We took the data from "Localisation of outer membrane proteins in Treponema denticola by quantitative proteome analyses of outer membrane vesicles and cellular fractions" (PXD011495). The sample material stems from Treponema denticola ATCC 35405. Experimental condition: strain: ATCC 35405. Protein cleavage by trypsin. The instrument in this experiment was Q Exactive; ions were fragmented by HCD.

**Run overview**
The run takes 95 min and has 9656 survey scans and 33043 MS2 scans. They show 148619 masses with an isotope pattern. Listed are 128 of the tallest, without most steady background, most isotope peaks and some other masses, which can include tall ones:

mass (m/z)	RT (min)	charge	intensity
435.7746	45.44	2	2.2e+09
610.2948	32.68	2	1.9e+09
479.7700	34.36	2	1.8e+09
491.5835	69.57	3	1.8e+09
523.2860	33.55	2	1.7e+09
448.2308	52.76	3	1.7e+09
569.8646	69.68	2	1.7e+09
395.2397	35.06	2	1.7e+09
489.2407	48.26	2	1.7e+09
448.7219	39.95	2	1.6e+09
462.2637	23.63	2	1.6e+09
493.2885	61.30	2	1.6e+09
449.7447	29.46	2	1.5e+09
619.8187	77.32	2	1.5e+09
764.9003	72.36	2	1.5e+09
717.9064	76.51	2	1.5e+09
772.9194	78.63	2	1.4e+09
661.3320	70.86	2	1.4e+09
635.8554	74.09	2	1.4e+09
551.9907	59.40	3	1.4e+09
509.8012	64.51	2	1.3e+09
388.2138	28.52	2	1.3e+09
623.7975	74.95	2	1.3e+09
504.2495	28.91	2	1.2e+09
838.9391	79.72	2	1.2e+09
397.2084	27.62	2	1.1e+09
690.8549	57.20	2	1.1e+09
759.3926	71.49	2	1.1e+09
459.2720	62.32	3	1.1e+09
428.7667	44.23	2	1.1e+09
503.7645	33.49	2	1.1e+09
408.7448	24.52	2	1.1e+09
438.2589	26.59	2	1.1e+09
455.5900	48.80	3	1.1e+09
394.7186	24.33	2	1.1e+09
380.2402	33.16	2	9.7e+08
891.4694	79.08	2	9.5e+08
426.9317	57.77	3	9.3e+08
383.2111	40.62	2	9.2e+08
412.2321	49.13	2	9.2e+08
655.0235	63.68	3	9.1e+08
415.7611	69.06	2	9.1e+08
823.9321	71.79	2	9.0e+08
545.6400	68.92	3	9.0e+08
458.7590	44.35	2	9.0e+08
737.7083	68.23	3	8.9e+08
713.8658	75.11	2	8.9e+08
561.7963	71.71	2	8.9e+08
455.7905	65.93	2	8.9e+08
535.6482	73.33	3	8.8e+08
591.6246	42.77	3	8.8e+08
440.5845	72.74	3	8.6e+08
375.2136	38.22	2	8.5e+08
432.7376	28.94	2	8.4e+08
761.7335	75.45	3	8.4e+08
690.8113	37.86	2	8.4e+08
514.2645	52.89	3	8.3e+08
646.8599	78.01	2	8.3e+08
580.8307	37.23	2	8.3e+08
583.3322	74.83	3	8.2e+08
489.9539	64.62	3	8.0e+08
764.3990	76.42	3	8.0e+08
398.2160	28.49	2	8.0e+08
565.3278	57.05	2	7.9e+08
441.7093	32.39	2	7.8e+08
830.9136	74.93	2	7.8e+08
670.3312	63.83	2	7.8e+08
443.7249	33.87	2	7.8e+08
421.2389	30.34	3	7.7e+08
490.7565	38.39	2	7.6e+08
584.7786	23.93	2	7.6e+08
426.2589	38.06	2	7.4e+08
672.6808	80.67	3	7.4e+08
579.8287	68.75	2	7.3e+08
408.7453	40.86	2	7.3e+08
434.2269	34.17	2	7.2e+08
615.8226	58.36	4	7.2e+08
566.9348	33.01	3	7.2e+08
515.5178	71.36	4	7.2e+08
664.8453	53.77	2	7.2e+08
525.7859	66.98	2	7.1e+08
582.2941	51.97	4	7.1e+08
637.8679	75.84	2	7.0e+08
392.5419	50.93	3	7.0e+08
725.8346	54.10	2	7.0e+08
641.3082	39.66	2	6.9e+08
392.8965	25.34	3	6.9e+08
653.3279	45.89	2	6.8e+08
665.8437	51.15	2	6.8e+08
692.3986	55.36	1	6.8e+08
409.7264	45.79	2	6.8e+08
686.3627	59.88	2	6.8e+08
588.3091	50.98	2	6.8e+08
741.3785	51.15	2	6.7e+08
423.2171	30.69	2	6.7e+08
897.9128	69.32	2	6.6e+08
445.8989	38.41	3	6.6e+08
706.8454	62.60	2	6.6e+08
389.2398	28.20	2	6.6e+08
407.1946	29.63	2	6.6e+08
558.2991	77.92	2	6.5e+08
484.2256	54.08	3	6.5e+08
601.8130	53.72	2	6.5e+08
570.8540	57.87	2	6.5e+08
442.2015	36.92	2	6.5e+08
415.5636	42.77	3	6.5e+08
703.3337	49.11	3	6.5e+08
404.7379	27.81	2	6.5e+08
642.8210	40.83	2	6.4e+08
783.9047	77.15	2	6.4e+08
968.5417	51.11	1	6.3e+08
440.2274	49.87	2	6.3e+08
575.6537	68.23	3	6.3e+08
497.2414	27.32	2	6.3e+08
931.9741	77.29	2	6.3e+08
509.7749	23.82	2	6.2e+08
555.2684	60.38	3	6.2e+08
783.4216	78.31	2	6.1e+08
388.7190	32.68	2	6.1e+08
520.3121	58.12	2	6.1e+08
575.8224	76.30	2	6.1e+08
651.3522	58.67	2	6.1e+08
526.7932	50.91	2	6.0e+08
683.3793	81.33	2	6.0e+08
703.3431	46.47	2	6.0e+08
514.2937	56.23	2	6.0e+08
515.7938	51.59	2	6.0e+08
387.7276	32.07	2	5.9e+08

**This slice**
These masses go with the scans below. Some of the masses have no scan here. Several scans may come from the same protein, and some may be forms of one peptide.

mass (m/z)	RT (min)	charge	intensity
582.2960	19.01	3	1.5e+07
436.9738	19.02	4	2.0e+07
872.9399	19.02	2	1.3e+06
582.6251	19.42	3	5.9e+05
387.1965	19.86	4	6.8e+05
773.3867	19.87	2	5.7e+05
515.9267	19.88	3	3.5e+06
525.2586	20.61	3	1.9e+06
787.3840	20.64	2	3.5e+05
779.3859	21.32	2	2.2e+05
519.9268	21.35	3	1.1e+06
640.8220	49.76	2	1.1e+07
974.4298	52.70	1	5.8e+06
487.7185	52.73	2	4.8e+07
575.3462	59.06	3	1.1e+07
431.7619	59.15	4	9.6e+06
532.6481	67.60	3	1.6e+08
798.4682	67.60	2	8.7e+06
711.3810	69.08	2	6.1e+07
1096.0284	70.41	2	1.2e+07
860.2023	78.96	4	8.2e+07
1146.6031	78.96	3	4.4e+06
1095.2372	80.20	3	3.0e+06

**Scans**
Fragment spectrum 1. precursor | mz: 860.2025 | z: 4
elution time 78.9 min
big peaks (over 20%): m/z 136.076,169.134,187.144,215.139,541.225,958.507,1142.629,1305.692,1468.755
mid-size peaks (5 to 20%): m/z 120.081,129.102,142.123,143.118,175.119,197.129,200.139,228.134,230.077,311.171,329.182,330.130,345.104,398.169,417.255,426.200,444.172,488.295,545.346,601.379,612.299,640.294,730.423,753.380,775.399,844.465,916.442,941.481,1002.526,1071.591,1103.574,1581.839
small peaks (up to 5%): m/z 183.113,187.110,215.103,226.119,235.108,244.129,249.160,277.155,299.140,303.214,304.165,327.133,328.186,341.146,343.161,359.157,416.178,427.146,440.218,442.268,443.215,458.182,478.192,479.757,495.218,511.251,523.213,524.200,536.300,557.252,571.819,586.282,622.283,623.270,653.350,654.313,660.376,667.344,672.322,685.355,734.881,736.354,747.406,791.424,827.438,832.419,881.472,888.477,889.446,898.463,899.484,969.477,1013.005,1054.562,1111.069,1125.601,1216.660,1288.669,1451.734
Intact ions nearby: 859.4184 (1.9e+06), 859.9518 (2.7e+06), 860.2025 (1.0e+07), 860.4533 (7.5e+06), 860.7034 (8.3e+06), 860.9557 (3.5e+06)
Fragment annotation: y1 +R 175.119 | y2 +K 303.214 | y3 +N 417.255 | y4 +A 488.295 | y5 +L 601.379 | y6 +E 730.423 | y7 +N 844.465 | y8 +N 958.507 | y8 2+ 479.757 | y9 +I 1071.591 | y9 2+ 536.300 | y10 +A 1142.629 | y10 2+ 571.819 | y11 +Y 1305.692 | y11 2+ 653.350 | y12 +Y 1468.755 | y12 2+ 734.881 | y13 +I 1581.839 | y13 2+ 791.424 | y15 2+ +DV 898.463 | y17 2+ +ND 1013.005 | y19 2+ +PV 1111.069 | b2 +TI 215.139 | b3 +N 329.182 | b4 +L 442.268 | b6 +DD 672.322 | b8 +KV 899.484 | b10 +FG 1103.574 | b11 +L 1216.660 | y7-NH3 827.438 | y8-NH3 941.481 | y9-NH3 1054.562 | y10-NH3 1125.601 | y11-NH3 1288.669 | y12-NH3 1451.734 | b2-H2O 197.129 | b3-H2O 311.171 | b6-H2O 654.313 | b8-H2O 881.472 | a2 187.144 | internal IN-CO 200.139 | internal DV 215.103 | internal IN 228.134 | internal ND 230.077 | internal YA 235.108 | internal DK 244.129 | internal IY-CO 249.160 | internal IY 277.155 | internal YY-CO 299.140 | internal VFG 304.165 | internal YY 327.133 | internal DVI 328.186 | internal DDV 330.130 | internal NLD 343.161 | internal NDD 345.104 | internal DDK 359.157 | internal YYA 398.169 | internal PVND 426.200 | internal IYY 440.218 | internal DDVI 443.215 | internal VNDD 444.172 | internal PVNDD 541.225 | internal PVNDDV 640.294 | imm. F 120.081 | imm. Y 136.076
Peptide: TINLDDKVFGLPVNDDVIYYAINNELANKR with an M+1 precursor [0.99]

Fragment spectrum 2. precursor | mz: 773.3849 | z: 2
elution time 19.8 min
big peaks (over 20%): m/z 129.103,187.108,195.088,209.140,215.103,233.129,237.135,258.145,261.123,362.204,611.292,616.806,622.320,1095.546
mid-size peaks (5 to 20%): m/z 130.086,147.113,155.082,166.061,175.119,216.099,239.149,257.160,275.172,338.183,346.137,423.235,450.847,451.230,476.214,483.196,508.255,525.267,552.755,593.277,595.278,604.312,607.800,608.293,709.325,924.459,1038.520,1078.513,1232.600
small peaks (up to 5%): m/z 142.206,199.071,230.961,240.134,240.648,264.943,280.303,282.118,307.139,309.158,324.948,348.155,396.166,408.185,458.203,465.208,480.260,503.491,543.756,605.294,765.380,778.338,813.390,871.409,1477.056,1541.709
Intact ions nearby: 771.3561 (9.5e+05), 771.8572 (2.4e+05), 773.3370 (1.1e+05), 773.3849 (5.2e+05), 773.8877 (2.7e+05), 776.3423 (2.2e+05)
Fragment annotation: y1 +K 147.113 | y2 +Q 275.172 | y3 +S 362.204 | y4 +Y 525.267 | y5 +P 622.320 | y9 1038.520 | y10 +G 1095.546 | y11 +H 1232.600 | y11 2+ 616.806 | b2 +AE(+14.02) 215.103 | b4 +VH 451.230 | b5 +G 508.255 | b6 +S 595.278 | b7 +N 709.325 | b9 +SK 924.459 | y1-H2O 129.103 | y1-NH3 130.086 | y2-H2O 257.160 | y2-NH3 258.145 | y5-H2O 604.312 | y5-NH3 605.294 | y10-NH3 1078.513 | y11-H2O 2+ 607.800 | y11-NH3 2+ 608.293 | b8-H2O 778.338 | a2 187.108 | a4 423.235 | a5 480.260 | internal HG 195.088 | internal VH-CO 209.140 | internal SQ 216.099 | internal PY-CO 233.129 | internal VH 237.135 | internal PY 261.123 | internal HGS 282.118 | internal GSNS 346.137 | internal PYS 348.155 | internal HGSN 396.166 | internal PYSQ 476.214
Peptide: AE(+14.02)VHGSNSKPYSQK [0.90]

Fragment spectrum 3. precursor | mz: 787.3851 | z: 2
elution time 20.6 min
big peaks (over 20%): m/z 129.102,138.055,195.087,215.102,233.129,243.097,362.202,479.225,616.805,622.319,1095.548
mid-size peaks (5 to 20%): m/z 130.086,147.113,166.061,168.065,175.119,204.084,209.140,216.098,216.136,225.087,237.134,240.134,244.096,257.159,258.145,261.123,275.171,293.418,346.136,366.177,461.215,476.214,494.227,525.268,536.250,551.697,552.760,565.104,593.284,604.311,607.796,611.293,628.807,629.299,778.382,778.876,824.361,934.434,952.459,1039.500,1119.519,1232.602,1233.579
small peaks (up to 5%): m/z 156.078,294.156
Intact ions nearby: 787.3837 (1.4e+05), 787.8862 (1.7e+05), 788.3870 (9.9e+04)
Compared with scan 2, this peptide measures about 28.00 Da heavier. The peaks in common include scan 2's y1, y2, y3, y4, y5, y10, y11 and y11 2+. Shifted by that mass: that scan's b2 to 243.097, b4 to 479.225, b5 to 536.250, b9 to 952.459.
Fragment annotation: y1 +K 147.113 | y2 +Q 275.171 | y3 +S 362.202 | y4 +Y 525.268 | y5 +P 622.319 | y10 1095.548 | y11 +H 1232.602 | y11 2+ 616.805 | b2 +(+42.01)-AE 243.097 | b4 +VH 479.225 | b5 +G 536.250 | b8 +SNS 824.361 | b9 +K 952.459 | y1-H2O 129.102 | y1-NH3 130.086 | y2-H2O 257.159 | y2-NH3 258.145 | y5-H2O 604.311 | y11-H2O 2+ 607.796 | b2-H2O 225.087 | b4-H2O 461.215 | b9-H2O 934.434 | a2 215.102 | precursor-H2O 2+ 778.382 | precursor-NH3 2+ 778.876 | internal HG 195.087 | internal VH-CO 209.140 | internal SQ 216.098 | internal SK 216.136 | internal PY-CO 233.129 | internal VH 237.134 | internal PY 261.123 | internal VHG 294.156 | internal GSNS 346.136 | internal EVH 366.177 | internal PYSQ 476.214
Peptide: (+42.01)-AEVHGSNSKPYSQK [0.80] / another sequence or form [0.20]

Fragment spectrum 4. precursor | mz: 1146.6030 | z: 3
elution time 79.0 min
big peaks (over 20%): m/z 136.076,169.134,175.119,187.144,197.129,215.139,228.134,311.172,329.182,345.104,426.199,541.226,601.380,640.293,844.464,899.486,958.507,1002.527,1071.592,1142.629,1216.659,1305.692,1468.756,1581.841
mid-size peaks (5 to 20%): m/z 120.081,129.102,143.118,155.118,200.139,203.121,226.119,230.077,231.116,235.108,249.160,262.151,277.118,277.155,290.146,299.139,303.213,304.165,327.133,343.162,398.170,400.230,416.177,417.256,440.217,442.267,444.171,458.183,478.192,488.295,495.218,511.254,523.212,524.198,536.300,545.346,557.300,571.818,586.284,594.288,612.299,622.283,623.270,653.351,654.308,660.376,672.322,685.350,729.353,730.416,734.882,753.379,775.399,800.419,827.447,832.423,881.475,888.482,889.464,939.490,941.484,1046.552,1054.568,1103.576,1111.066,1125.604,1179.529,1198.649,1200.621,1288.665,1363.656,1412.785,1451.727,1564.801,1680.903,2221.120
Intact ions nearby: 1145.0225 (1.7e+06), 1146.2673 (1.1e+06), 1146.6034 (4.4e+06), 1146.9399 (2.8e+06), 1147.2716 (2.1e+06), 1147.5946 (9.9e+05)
Fragment annotation: y1 +R 175.119 | y2 +K 303.213 | y3 +N 417.256 | y4 +A 488.295 | y5 +L 601.380 | y6 +E 730.416 | y7 +N 844.464 | y8 +N 958.507 | y9 +I 1071.592 | y9 2+ 536.300 | y10 +A 1142.629 | y10 2+ 571.818 | y11 +Y 1305.692 | y11 2+ 653.351 | y12 +Y 1468.756 | y12 2+ 734.882 | y13 +I 1581.841 | y14 +V 1680.903 | y19 2221.120 | y19 2+ 1111.066 | b2 +TI 215.139 | b3 +N 329.182 | b4 +L 442.267 | b6 +DD 672.322 | b7 +K 800.419 | b8 +V 899.486 | b9 +F 1046.552 | b10 +G 1103.576 | b11 +L 1216.659 | b13 +PV 1412.785 | y3-NH3 400.230 | y8-NH3 941.484 | y9-NH3 1054.568 | y10-NH3 1125.604 | y11-NH3 1288.665 | y12-NH3 1451.727 | y13-NH3 1564.801 | y15-H2O 2+ 889.464 | b2-H2O 197.129 | b3-H2O 311.172 | b6-H2O 654.308 | b8-H2O 881.475 | b11-H2O 1198.649 | a2 187.144 | internal IN-CO 200.139 | internal IN 228.134 | internal ND 230.077 | internal YA 235.108 | internal IY-CO 249.160 | internal IY 277.155 | internal YY-CO 299.139 | internal VFG 304.165 | internal YY 327.133 | internal NLD 343.162 | internal NDD 345.104 | internal YYA 398.170 | internal PVND 426.199 | internal IYY 440.217 | internal VNDD 444.171 | internal IYYA 511.254 | internal PVNDD 541.226 | internal PVNDDV 640.293 | imm. F 120.081 | imm. Y 136.076
Peptide: TINLDDKVFGLPVNDDVIYYAINNELANKR with an M+1 precursor [0.99]

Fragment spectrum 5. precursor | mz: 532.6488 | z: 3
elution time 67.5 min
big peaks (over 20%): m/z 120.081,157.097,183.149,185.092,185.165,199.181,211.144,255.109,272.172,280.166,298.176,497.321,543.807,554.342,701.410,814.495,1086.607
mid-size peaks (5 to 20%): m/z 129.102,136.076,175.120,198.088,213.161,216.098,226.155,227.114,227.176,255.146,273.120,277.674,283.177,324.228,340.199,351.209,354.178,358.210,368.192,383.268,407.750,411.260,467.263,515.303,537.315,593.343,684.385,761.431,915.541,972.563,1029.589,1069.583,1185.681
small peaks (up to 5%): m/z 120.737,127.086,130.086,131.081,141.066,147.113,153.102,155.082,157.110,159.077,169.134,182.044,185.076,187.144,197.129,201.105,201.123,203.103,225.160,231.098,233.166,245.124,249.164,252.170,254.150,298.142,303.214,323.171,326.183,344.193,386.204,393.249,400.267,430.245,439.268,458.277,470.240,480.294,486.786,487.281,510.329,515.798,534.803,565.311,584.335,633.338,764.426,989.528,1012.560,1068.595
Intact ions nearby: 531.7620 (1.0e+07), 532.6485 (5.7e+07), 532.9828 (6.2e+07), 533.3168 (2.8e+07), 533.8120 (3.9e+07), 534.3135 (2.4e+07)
Fragment annotation: y1 +R 175.120 | y2 +P 272.172 | y3 +K 400.267 | y4 +P 497.321 | y4 2+ 249.164 | y5 +G 554.342 | y5 2+ 277.674 | y6 +F 701.410 | y6 2+ 351.209 | y7 +I 814.495 | y7 2+ 407.750 | y8 +T 915.541 | y8 2+ 458.277 | y9 +G 972.563 | y9 2+ 486.786 | y10 +G 1029.589 | y11 +G 1086.607 | y11 2+ 543.807 | y12 +V 1185.681 | y12 2+ 593.343 | b2 +SP 185.092 | b3 +L 298.176 | b4 +L 411.260 | b5 +V 510.329 | y1-H2O 157.110 | y2-NH3 255.146 | y4-NH3 480.294 | y5-NH3 537.315 | y6-NH3 684.385 | y10-NH3 1012.560 | y11-H2O 1068.595 | y11-NH3 1069.583 | y11-H2O 2+ 534.803 | y12-H2O 2+ 584.335 | b3-H2O 280.166 | b4-H2O 393.249 | b9-H2O 764.426 | a2 157.097 | a4 383.268 | internal GP-CO 127.086 | internal GT-CO 131.081 | internal GT-H2O 141.066 | internal GP 155.082 | internal GT 159.077 | internal PL-CO 183.149 | internal LV-CO 185.165 | internal GGT-H2O 198.088 | internal LL-CO 199.181 | internal PL 211.144 | internal LV 213.161 | internal GGT 216.098 | internal PK 226.155 | internal LL 227.176 | internal GGGT 273.120 | internal GPK 283.177 | internal PLL 324.228 | internal FGPK 430.245 | imm. F 120.081
Peptide: SPLLVGGGTIFGPKPR [0.99]

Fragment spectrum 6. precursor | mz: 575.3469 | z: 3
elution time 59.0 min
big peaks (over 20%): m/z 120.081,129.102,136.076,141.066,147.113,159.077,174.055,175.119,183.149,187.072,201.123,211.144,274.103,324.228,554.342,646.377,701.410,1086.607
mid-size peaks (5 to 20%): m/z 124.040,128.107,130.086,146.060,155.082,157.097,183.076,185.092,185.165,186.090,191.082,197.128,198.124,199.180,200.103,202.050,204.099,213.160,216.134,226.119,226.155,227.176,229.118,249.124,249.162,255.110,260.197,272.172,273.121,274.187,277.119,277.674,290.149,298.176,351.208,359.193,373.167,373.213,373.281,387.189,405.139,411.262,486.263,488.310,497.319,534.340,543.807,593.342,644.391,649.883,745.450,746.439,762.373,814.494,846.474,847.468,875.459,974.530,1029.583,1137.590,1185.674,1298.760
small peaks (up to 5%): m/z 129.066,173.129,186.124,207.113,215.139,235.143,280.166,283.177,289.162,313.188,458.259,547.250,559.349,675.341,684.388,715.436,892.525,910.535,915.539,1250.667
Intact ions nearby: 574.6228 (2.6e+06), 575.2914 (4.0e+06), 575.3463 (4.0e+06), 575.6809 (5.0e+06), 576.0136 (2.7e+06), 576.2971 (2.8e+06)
Compared with scan 5, the neutral mass is about 128.09 Da heavier. Shared peaks include that scan's y6 2+, y7, y8, y10, y11, y11 2+, y12 and y12 2+. Shifted by that mass: that scan's b2 to 313.188 (b3 here).
Fragment annotation: y1 +R 175.119 | y2 +P 272.172 | y4 +PK 497.319 | y4 2+ 249.162 | y5 +G 554.342 | y5 2+ 277.674 | y6 +F 701.410 | y6 2+ 351.208 | y7 +I 814.494 | y8 +T 915.539 | y10 +GG 1029.583 | y11 +G 1086.607 | y11 2+ 543.807 | y12 +V 1185.674 | y12 2+ 593.342 | y13 +L 1298.760 | y13 2+ 649.883 | b2 +KS 216.134 | b3 +P 313.188 | b3 2+ 157.097 | b10 910.535 | y6-NH3 684.388 | y15-NH3 2+ 746.439 | b2-H2O 198.124 | b10-H2O 892.525 | internal GGGT 273.121 | internal SPL-H2O 280.166 | internal GPK 283.177 | internal SPL 298.176 | internal PLL 324.228 | internal SPLL 411.262 | imm. F 120.081
Peptide: KSPLLVGGGTIFGPKPR [0.99]

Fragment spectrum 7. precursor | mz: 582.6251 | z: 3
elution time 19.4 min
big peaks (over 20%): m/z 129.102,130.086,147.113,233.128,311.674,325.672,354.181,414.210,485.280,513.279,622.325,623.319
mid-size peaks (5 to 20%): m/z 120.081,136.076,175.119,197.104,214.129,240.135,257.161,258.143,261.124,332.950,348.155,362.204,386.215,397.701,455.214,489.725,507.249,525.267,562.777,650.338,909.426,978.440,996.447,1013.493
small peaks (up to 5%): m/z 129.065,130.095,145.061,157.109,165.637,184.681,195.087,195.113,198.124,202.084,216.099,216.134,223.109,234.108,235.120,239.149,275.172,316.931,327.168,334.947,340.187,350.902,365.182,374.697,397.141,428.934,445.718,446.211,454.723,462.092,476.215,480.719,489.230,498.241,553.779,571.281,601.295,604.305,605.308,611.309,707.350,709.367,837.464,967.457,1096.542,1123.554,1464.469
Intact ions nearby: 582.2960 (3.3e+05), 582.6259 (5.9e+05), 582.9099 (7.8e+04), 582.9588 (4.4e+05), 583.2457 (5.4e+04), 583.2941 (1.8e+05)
Against scan 2, this peptide measures about 200.10 Da heavier. Shared peaks include scan 2's y1, y2, y3, y4 and y5. Shifted by that mass: scan 2's b7 to 909.426 (b9 here).
Fragment annotation: y1 +K 147.113 | y2 +Q 275.172 | y3 +S 362.204 | y4 +Y 525.267 | y5 +P 622.325 | y10 1096.542 | b2 +GR 214.129 | b4 +AE 414.210 | b5 +V 513.279 | b6 +H 650.338 | b6 2+ 325.672 | b7 +G 707.350 | b7 2+ 354.181 | b8 2+ +S 397.701 | b9 +N(+0.98) 909.426 | b9 2+ 455.214 | b10 +S 996.447 | b11 2+ +K 562.777 | b12 2+ +P 611.309 | y1-H2O 129.102 | y1-NH3 130.086 | y2-H2O 257.161 | y2-NH3 258.143 | y4-H2O 507.249 | y5-H2O 604.305 | b2-NH3 197.104 | b9-H2O 2+ 446.211 | b10-H2O 978.440 | b10-H2O 2+ 489.725 | b11-H2O 2+ 553.779 | a4 386.215 | a5 485.280 | internal GS 145.061 | internal HG 195.087 | internal SK-H2O 198.124 | internal SQ 216.099 | internal SK 216.134 | internal PY-CO 233.128 | internal PY 261.124 | internal PYS 348.155 | internal PYSQ 476.215 | imm. Y 136.076
Peptide: GRAEVHGSN(+0.98)SKPYSQK [0.98]

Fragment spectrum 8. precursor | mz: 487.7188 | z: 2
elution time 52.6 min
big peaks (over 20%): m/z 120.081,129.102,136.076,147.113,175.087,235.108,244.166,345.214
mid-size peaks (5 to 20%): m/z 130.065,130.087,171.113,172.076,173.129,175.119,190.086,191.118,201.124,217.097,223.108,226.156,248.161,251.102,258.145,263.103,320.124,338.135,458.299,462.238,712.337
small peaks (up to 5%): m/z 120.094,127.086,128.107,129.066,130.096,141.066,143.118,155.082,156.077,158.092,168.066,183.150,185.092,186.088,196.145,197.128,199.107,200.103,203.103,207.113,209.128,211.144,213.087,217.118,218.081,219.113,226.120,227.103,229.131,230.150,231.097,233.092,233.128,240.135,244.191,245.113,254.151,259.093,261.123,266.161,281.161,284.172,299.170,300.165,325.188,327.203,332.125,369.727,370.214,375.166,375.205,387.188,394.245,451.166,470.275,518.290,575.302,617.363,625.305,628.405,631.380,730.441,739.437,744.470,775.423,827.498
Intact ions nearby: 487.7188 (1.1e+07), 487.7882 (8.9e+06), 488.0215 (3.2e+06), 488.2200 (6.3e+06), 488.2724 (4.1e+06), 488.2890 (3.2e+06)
Fragment annotation: y1 +K 147.113 | y2 +P 244.166 | y3 +M 375.205 | y4 +S 462.238 | y5 +Y 625.305 | y6 +S 712.337 | b2 +DF 263.103 | y1-H2O 129.102 | y1-NH3 130.087 | y2-H2O 226.156 | y4-NH3 2+ 223.108 | b3-H2O 332.125 | a2 235.108 | internal SY-H2O 233.092 | internal SY 251.102 | internal SYS-H2O 320.124 | internal SYS 338.135 | imm. F 120.081 | imm. Y 136.076
Peptide: DFSYSMPK [0.99]
Further peaks fit a co-eluting peptide: FAQGILPTK, charge 2, m/z 487.79; its peaks: b2 219.113 | y2 248.161 | y3 345.214 | y4 458.299 | y6 628.405 | y8 827.498

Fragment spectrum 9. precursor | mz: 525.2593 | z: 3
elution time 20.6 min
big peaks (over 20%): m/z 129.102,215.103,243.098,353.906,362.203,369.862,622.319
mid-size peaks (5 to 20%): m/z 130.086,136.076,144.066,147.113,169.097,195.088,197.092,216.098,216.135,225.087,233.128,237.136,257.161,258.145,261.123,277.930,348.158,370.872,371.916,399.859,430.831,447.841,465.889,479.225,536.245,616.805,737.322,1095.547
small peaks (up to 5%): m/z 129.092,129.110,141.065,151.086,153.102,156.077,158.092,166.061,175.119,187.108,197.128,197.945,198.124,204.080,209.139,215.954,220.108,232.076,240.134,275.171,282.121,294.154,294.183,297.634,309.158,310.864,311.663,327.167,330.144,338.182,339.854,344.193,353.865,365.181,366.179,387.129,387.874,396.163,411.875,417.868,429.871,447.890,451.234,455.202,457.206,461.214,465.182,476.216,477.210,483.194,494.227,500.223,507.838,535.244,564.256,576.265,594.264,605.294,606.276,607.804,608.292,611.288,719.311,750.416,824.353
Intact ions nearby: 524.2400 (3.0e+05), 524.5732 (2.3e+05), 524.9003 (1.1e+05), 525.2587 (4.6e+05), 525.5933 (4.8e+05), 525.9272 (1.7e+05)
Compared with scan 2, the neutral mass is about 28.00 Da heavier. Recurring here: scan 2's y1, y2, y3, y5, y10 and y11 2+. Shifted by that mass: scan 2's b2 to 243.098, b4 to 479.225, b5 to 536.245, b7 to 737.322.
Fragment annotation: y1 +K 147.113 | y2 +Q 275.171 | y3 +S 362.203 | y5 +PY 622.319 | y5 2+ 311.663 | y6 +K 750.416 | y10 1095.547 | y11 2+ +H 616.805 | b2 +(+42.01)-AE 243.098 | b4 +VH 479.225 | b5 +G 536.245 | b7 +SN 737.322 | b8 +S 824.353 | y1-H2O 129.102 | y1-NH3 130.086 | y2-H2O 257.161 | y2-NH3 258.145 | y3-H2O 344.193 | y5-NH3 605.294 | y11-H2O 2+ 607.804 | y11-NH3 2+ 608.292 | b2-H2O 225.087 | b4-H2O 461.214 | b7-H2O 719.311 | a2 215.103 | a4 451.234 | internal HGS 282.121 | internal VHG 294.154 | internal PYS-H2O 330.144 | internal PYS 348.158 | internal EVH 366.179 | internal HGSN 396.163 | internal PYSQ 476.216 | imm. Y 136.076
Peptide: (+42.01)-AEVHGSNSKPYSQK [0.85] / another sequence or form [0.15]

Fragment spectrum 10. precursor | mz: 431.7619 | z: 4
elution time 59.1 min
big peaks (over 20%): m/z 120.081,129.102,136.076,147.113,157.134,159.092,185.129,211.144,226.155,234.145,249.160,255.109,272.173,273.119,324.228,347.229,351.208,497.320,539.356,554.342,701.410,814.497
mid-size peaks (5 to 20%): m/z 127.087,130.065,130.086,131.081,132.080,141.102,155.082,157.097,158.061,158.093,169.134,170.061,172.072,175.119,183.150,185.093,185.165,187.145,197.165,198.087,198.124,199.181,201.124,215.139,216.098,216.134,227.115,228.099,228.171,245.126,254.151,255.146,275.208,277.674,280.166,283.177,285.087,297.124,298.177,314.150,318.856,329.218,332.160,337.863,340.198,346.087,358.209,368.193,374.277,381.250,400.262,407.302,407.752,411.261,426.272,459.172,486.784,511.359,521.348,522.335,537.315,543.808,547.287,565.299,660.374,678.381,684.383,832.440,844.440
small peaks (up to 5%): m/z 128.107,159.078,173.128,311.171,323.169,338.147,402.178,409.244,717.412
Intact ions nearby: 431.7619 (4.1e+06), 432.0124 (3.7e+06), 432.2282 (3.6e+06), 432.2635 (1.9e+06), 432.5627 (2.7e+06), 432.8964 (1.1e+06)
Same neutral mass as scan 6, at another charge and at about the same time. Recurring here: scan 6's y4, y4 2+, y5, y5 2+, y6, y6 2+, y7 and y11 2+.
Fragment annotation: y1 +R 175.119 | y2 +P 272.173 | y4 +PK 497.320 | y4 2+ 249.160 | y5 +G 554.342 | y5 2+ 277.674 | y6 +F 701.410 | y6 2+ 351.208 | y7 +I 814.497 | y7 2+ 407.752 | y9 2+ +GT 486.784 | y11 2+ +GG 543.808 | b2 +KS 216.134 | b3 2+ +P 157.097 | b4 +L 426.272 | b5 +L 539.356 | y1-NH3 158.093 | y2-NH3 255.146 | y5-NH3 537.315 | y6-NH3 684.383 | b2-H2O 198.124 | b4-NH3 409.244 | b5-H2O 521.348 | a5 511.359 | internal GGG 172.072 | internal GGT-H2O 198.087 | internal GGT 216.098 | internal GGGT 273.119 | internal SPL-H2O 280.166 | internal GPK 283.177 | internal SPL 298.177 | internal PLL 324.228 | internal SPLL 411.261 | imm. F 120.081
Peptide: KSPLLVGGGTIFGPKPR [0.99]

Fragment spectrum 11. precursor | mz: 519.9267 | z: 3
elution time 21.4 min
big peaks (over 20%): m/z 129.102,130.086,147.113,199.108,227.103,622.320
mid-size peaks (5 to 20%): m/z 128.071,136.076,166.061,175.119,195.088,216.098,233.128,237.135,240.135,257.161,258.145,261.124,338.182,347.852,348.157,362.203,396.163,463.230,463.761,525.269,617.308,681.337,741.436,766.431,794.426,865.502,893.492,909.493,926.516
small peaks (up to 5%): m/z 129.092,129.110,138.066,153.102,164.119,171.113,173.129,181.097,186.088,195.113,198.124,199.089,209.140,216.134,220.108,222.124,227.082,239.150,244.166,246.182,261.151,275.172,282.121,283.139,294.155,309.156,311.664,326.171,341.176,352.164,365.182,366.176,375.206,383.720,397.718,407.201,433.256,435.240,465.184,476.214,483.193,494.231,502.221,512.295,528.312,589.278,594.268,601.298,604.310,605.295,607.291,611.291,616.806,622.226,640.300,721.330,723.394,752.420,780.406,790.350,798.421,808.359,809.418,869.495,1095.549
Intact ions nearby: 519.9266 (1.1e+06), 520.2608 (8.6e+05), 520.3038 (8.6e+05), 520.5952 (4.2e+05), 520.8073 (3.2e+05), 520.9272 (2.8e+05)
Compared with scan 2, this peptide measures about 12.00 Da heavier. Shared peaks include scan 2's y1, y2, y3, y4, y5, y10 and y11 2+. Shifted by that mass: that scan's b2 to 227.103, b4 to 463.230, b7 to 721.330.
Fragment annotation: y1 +K 147.113 | y2 +Q 275.172 | y3 +S 362.203 | y4 +Y 525.269 | y5 +P 622.320 | y5 2+ 311.664 | y10 1095.549 | y11 2+ +H 616.806 | b2 +(+26.02)-AE 227.103 | b3 +V 326.171 | b4 +H 463.230 | b7 +GSN 721.330 | b8 +S 808.359 | y1-H2O 129.102 | y1-NH3 130.086 | y2-H2O 257.161 | y2-NH3 258.145 | y5-H2O 604.310 | y5-NH3 605.295 | b6-H2O 589.278 | b7-H2O 2+ 352.164 | b8-H2O 790.350 | a2 199.108 | internal HGS 282.121 | internal VHG 294.155 | internal PYS 348.157 | internal EVH 366.176 | internal HGSN 396.163 | internal PYSQ 476.214 | imm. Y 136.076 | y11 2+ isotope 617.308
Peptide: (+26.02)-AEVHGSNSKPYSQK [0.85] / another sequence or form [0.15]

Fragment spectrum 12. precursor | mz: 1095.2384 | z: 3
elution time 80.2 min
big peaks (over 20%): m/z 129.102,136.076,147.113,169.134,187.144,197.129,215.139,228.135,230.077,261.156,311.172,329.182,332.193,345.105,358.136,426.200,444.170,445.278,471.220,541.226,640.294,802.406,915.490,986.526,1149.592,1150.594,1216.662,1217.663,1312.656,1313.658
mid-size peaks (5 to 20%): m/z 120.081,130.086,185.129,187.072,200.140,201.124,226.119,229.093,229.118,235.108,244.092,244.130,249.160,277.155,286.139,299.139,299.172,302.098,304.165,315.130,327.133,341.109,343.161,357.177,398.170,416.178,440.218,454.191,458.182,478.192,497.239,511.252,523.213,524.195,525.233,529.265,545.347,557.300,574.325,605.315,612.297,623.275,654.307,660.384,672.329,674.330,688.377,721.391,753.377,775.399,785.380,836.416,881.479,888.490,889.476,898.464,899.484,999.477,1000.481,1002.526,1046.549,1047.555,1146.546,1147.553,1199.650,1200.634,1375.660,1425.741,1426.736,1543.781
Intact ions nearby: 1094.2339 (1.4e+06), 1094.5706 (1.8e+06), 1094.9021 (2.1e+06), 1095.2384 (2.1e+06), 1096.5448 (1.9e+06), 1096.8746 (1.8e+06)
Fragment annotation: y1 +K 147.113 | y2 +N 261.156 | y3 +A 332.193 | y4 +L 445.278 | y5 +E 574.325 | y7 +NN 802.406 | y8 +I 915.490 | y9 +A 986.526 | y10 +Y 1149.592 | y11 +Y 1312.656 | y12 +I 1425.741 | b2 +TI 215.139 | b3 +N 329.182 | b5 +LD 557.300 | b8 +DKV 899.484 | b9 +F 1046.549 | b11 +GL 1216.662 | y1-H2O 129.102 | y1-NH3 130.086 | y2-NH3 244.130 | y7-NH3 785.380 | y8-NH3 898.464 | b2-H2O 197.129 | b3-H2O 311.172 | b6-H2O 654.307 | b8-H2O 881.479 | a2 187.144 | internal AIN 299.172 | internal VFG 304.165 | internal NLD 343.161 | internal NDD 345.105 | internal NEL 357.177 | internal NNE 358.136 | internal YYA 398.170 | internal PVND 426.200 | internal IYY 440.218 | internal VNDD 444.170 | internal INNE 471.220 | internal IYYA 511.252 | internal PVNDD 541.226 | internal PVNDDV 640.294 | imm. F 120.081 | imm. Y 136.076 | b9 isotope 1047.555 | y10 isotope 1150.594 | b11 isotope 1217.663 | y11 isotope 1313.658 | y12 isotope 1426.736
Peptide: TINLDDKVFGLPVNDDVIYYAINNELANK with an M+3 precursor [0.95]

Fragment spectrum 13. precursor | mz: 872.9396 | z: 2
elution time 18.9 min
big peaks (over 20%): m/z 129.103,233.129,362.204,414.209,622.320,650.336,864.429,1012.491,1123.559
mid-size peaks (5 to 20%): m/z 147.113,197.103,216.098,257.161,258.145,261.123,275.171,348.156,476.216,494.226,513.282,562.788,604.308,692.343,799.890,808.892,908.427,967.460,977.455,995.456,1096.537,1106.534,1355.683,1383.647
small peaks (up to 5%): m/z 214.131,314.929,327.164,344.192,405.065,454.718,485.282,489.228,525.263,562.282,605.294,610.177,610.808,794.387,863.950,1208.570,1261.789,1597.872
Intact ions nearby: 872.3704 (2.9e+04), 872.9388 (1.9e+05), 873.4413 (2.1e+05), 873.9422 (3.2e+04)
Compared with scan 7, this peptide measures about 0.99 Da lighter. Recurring here: scan 7's b4, b5, b6, y1, y2, y3, y4 and y5. Shifted by that mass, divided by the ion's charge: that scan's b9 to 908.427, b9 2+ to 454.718, b10 to 995.456, b11 2+ to 562.282, b12 2+ to 610.808.
Fragment annotation: y1 +K 147.113 | y2 +Q 275.171 | y3 +S 362.204 | y4 +Y 525.263 | y5 +P 622.320 | b2 +GR 214.131 | b4 +AE 414.209 | b5 +V 513.282 | b6 +H 650.336 | b8 +GS 794.387 | b9 +N 908.427 | b9 2+ 454.718 | b10 +S 995.456 | b11 +K 1123.559 | b11 2+ 562.282 | b12 2+ +P 610.808 | b13 2+ +Y 692.343 | b15 2+ +SQ 799.890 | y1-H2O 129.103 | y2-H2O 257.161 | y2-NH3 258.145 | y3-H2O 344.192 | y5-H2O 604.308 | y5-NH3 605.294 | b2-NH3 197.103 | b10-H2O 977.455 | b10-H2O 2+ 489.228 | b11-NH3 1106.534 | a5 485.282 | precursor-NH3 2+ 864.429 | internal SQ 216.098 | internal PY-CO 233.129 | internal PY 261.123 | internal PYS 348.156 | internal PYSQ 476.216
Peptide: GRAEVHGSNSKPYSQK [0.99]

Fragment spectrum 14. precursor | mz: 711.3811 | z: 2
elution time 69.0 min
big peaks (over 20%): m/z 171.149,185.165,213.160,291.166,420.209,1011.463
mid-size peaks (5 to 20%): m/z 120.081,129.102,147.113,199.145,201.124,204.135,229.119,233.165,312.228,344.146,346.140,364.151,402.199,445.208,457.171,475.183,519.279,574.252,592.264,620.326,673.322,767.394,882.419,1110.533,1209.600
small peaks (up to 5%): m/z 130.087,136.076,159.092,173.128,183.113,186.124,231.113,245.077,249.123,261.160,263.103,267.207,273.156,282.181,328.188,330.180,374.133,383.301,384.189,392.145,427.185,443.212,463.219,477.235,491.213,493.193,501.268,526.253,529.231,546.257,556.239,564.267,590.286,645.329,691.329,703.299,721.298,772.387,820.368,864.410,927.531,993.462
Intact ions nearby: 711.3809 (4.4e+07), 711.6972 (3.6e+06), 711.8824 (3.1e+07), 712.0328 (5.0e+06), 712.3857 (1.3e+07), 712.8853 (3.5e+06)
Fragment annotation: y1 +K 147.113 | y2 +G 204.135 | y3 +S 291.166 | y4 +E 420.209 | y5 +V 519.279 | y6 +T 620.326 | y7 +F 767.394 | y8 +D 882.419 | y9 +E 1011.463 | y10 +V 1110.533 | y11 +V 1209.600 | b2 +LV 213.160 | b3 +V 312.228 | y1-H2O 129.102 | y1-NH3 130.087 | y2-H2O 186.124 | y3-H2O 273.156 | y4-H2O 402.199 | y5-H2O 501.268 | y8-H2O 864.410 | y9-H2O 993.462 | a2 185.165 | internal VV-CO 171.149 | internal TV-CO 173.128 | internal TV-H2O 183.113 | internal VV 199.145 | internal TV 201.124 | internal VE 229.119 | internal FT-H2O 231.113 | internal ED 245.077 | internal FT 249.123 | internal DF 263.103 | internal VVE 328.188 | internal VED 344.146 | internal DFT-H2O 346.140 | internal DFT 364.151 | internal EDF-H2O 374.133 | internal EDF 392.145 | internal VVED 443.212 | internal DFTV 463.219 | internal FTVE 477.235 | internal VEDF 491.213 | internal EDFT 493.193 | imm. F 120.081
Peptide: LVVVEDFTVESGK [0.99]

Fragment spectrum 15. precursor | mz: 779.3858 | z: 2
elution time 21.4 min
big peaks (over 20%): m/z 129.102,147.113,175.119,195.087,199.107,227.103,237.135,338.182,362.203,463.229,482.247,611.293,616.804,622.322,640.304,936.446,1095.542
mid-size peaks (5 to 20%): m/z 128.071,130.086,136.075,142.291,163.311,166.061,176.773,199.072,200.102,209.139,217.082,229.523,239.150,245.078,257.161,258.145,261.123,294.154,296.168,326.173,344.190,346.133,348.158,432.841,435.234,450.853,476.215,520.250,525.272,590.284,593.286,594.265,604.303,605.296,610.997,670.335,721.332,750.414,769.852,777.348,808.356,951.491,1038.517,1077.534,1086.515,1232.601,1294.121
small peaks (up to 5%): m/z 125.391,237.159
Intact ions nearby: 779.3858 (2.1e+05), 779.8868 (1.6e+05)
The same neutral mass as scan 11, at another charge and at about the same time. Recurring here: that scan's b4, b7, b8, y1, y3, y5, y10 and y11 2+.
Fragment annotation: y1 +K 147.113 | y3 +SQ 362.203 | y5 +PY 622.322 | y6 +K 750.414 | y8 +NS 951.491 | y9 +S 1038.517 | y10 +G 1095.542 | y11 +H 1232.601 | y11 2+ 616.804 | b2 +(+26.02)-AE 227.103 | b3 +V 326.173 | b4 +H 463.229 | b5 +G 520.250 | b7 +SN 721.332 | b8 +S 808.356 | b9 +K 936.446 | y1-H2O 129.102 | y1-NH3 130.086 | y2-H2O 257.161 | y2-NH3 258.145 | y3-H2O 344.190 | y5-H2O 604.303 | y5-NH3 605.296 | y10-H2O 1077.534 | a2 199.107 | a4 435.234 | internal HG 195.087 | internal VH-CO 209.139 | internal VH 237.135 | internal PY 261.123 | internal VHG 294.154 | internal GSNS 346.133 | internal PYSQ 476.215 | imm. Y 136.075
Peptide: (+26.02)-AEVHGSNSKPYSQK [0.90]

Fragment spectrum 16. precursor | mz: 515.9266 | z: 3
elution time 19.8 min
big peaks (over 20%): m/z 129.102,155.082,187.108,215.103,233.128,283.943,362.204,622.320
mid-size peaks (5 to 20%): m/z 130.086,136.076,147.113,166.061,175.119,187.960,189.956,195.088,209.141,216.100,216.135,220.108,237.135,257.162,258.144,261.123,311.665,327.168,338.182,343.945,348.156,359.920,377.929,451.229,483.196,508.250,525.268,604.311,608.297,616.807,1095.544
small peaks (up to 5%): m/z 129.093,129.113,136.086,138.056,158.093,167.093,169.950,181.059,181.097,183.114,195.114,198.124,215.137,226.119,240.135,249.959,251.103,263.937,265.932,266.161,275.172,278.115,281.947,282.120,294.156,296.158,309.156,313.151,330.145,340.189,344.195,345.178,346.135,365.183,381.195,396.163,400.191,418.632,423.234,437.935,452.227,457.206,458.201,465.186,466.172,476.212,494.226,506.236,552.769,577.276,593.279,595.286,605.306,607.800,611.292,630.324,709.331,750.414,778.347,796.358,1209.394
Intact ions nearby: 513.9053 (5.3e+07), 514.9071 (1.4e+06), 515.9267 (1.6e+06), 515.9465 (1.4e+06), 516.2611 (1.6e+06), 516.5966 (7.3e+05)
Same neutral mass as scan 2, at another charge and at about the same time. The peaks in common include scan 2's b7, y1, y2, y3, y4, y5, y10 and y11 2+.
Fragment annotation: y1 +K 147.113 | y2 +Q 275.172 | y3 +S 362.204 | y4 +Y 525.268 | y5 +P 622.320 | y5 2+ 311.665 | y6 +K 750.414 | y10 1095.544 | y11 2+ +H 616.807 | b2 +AE(+14.02) 215.103 | b4 +VH 451.229 | b4 2+ 226.119 | b5 +G 508.250 | b6 +S 595.286 | b7 +N 709.331 | b8 +S 796.358 | y1-H2O 129.102 | y1-NH3 130.086 | y2-H2O 257.162 | y2-NH3 258.144 | y3-H2O 344.195 | y3-NH3 345.178 | y5-H2O 604.311 | y11-H2O 2+ 607.800 | y11-NH3 2+ 608.297 | b3-H2O 296.158 | b6-H2O 577.276 | b8-H2O 778.347 | a2 187.108 | a4 423.234 | internal HGS 282.120 | internal VHG 294.156 | internal PYS-H2O 330.145 | internal GSNS 346.135 | internal PYS 348.156 | internal HGSN 396.163 | internal PYSQ 476.212 | imm. Y 136.076
Peptide: AE(+14.02)VHGSNSKPYSQK [0.90]

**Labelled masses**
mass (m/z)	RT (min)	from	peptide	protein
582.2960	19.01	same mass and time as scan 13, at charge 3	GRAEVHGSNSKPYSQK	rplD
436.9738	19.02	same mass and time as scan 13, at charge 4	GRAEVHGSNSKPYSQK	rplD
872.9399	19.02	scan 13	GRAEVHGSNSKPYSQK	rplD
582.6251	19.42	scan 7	GRAEVHGSN(+0.98)SKPYSQK	rplD
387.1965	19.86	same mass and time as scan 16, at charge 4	AE(+14.02)VHGSNSKPYSQK	rplD
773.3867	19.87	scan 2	AE(+14.02)VHGSNSKPYSQK	rplD
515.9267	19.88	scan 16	AE(+14.02)VHGSNSKPYSQK	rplD
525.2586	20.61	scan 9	(+42.01)-AEVHGSNSKPYSQK	rplD
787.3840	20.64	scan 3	(+42.01)-AEVHGSNSKPYSQK (uncertain)	rplD, if the peptide is right
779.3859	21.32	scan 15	(+26.02)-AEVHGSNSKPYSQK	rplD
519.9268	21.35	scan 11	(+26.02)-AEVHGSNSKPYSQK	rplD
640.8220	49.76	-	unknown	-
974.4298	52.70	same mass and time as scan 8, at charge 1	DFSYSMPK	rplD
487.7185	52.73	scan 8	DFSYSMPK	rplD
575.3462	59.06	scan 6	KSPLLVGGGTIFGPKPR	rplD
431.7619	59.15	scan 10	KSPLLVGGGTIFGPKPR	rplD
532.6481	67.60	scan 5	SPLLVGGGTIFGPKPR	rplD
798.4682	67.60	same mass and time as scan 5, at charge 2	SPLLVGGGTIFGPKPR	rplD
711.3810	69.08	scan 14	LVVVEDFTVESGK	rplD
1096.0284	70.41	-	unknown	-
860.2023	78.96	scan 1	TINLDDKVFGLPVNDDVIYYAINNELANKR with an M+1 precursor	rplD
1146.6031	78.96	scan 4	TINLDDKVFGLPVNDDVIYYAINNELANKR with an M+1 precursor	rplD
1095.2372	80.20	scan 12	TINLDDKVFGLPVNDDVIYYAINNELANK with an M+3 precursor	rplD

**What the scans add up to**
- Scans 1, 2, 4, 5, 6, 7, 8, 9, 10, 11, 12, 13, 14, 15 and 16: 8 peptides of Large ribosomal subunit protein uL4 (rplD, P61070). These scans cover residues 15-44, 52-67, 78-102 and 122-134 of its 211 residues. Scan 3 may belong here too.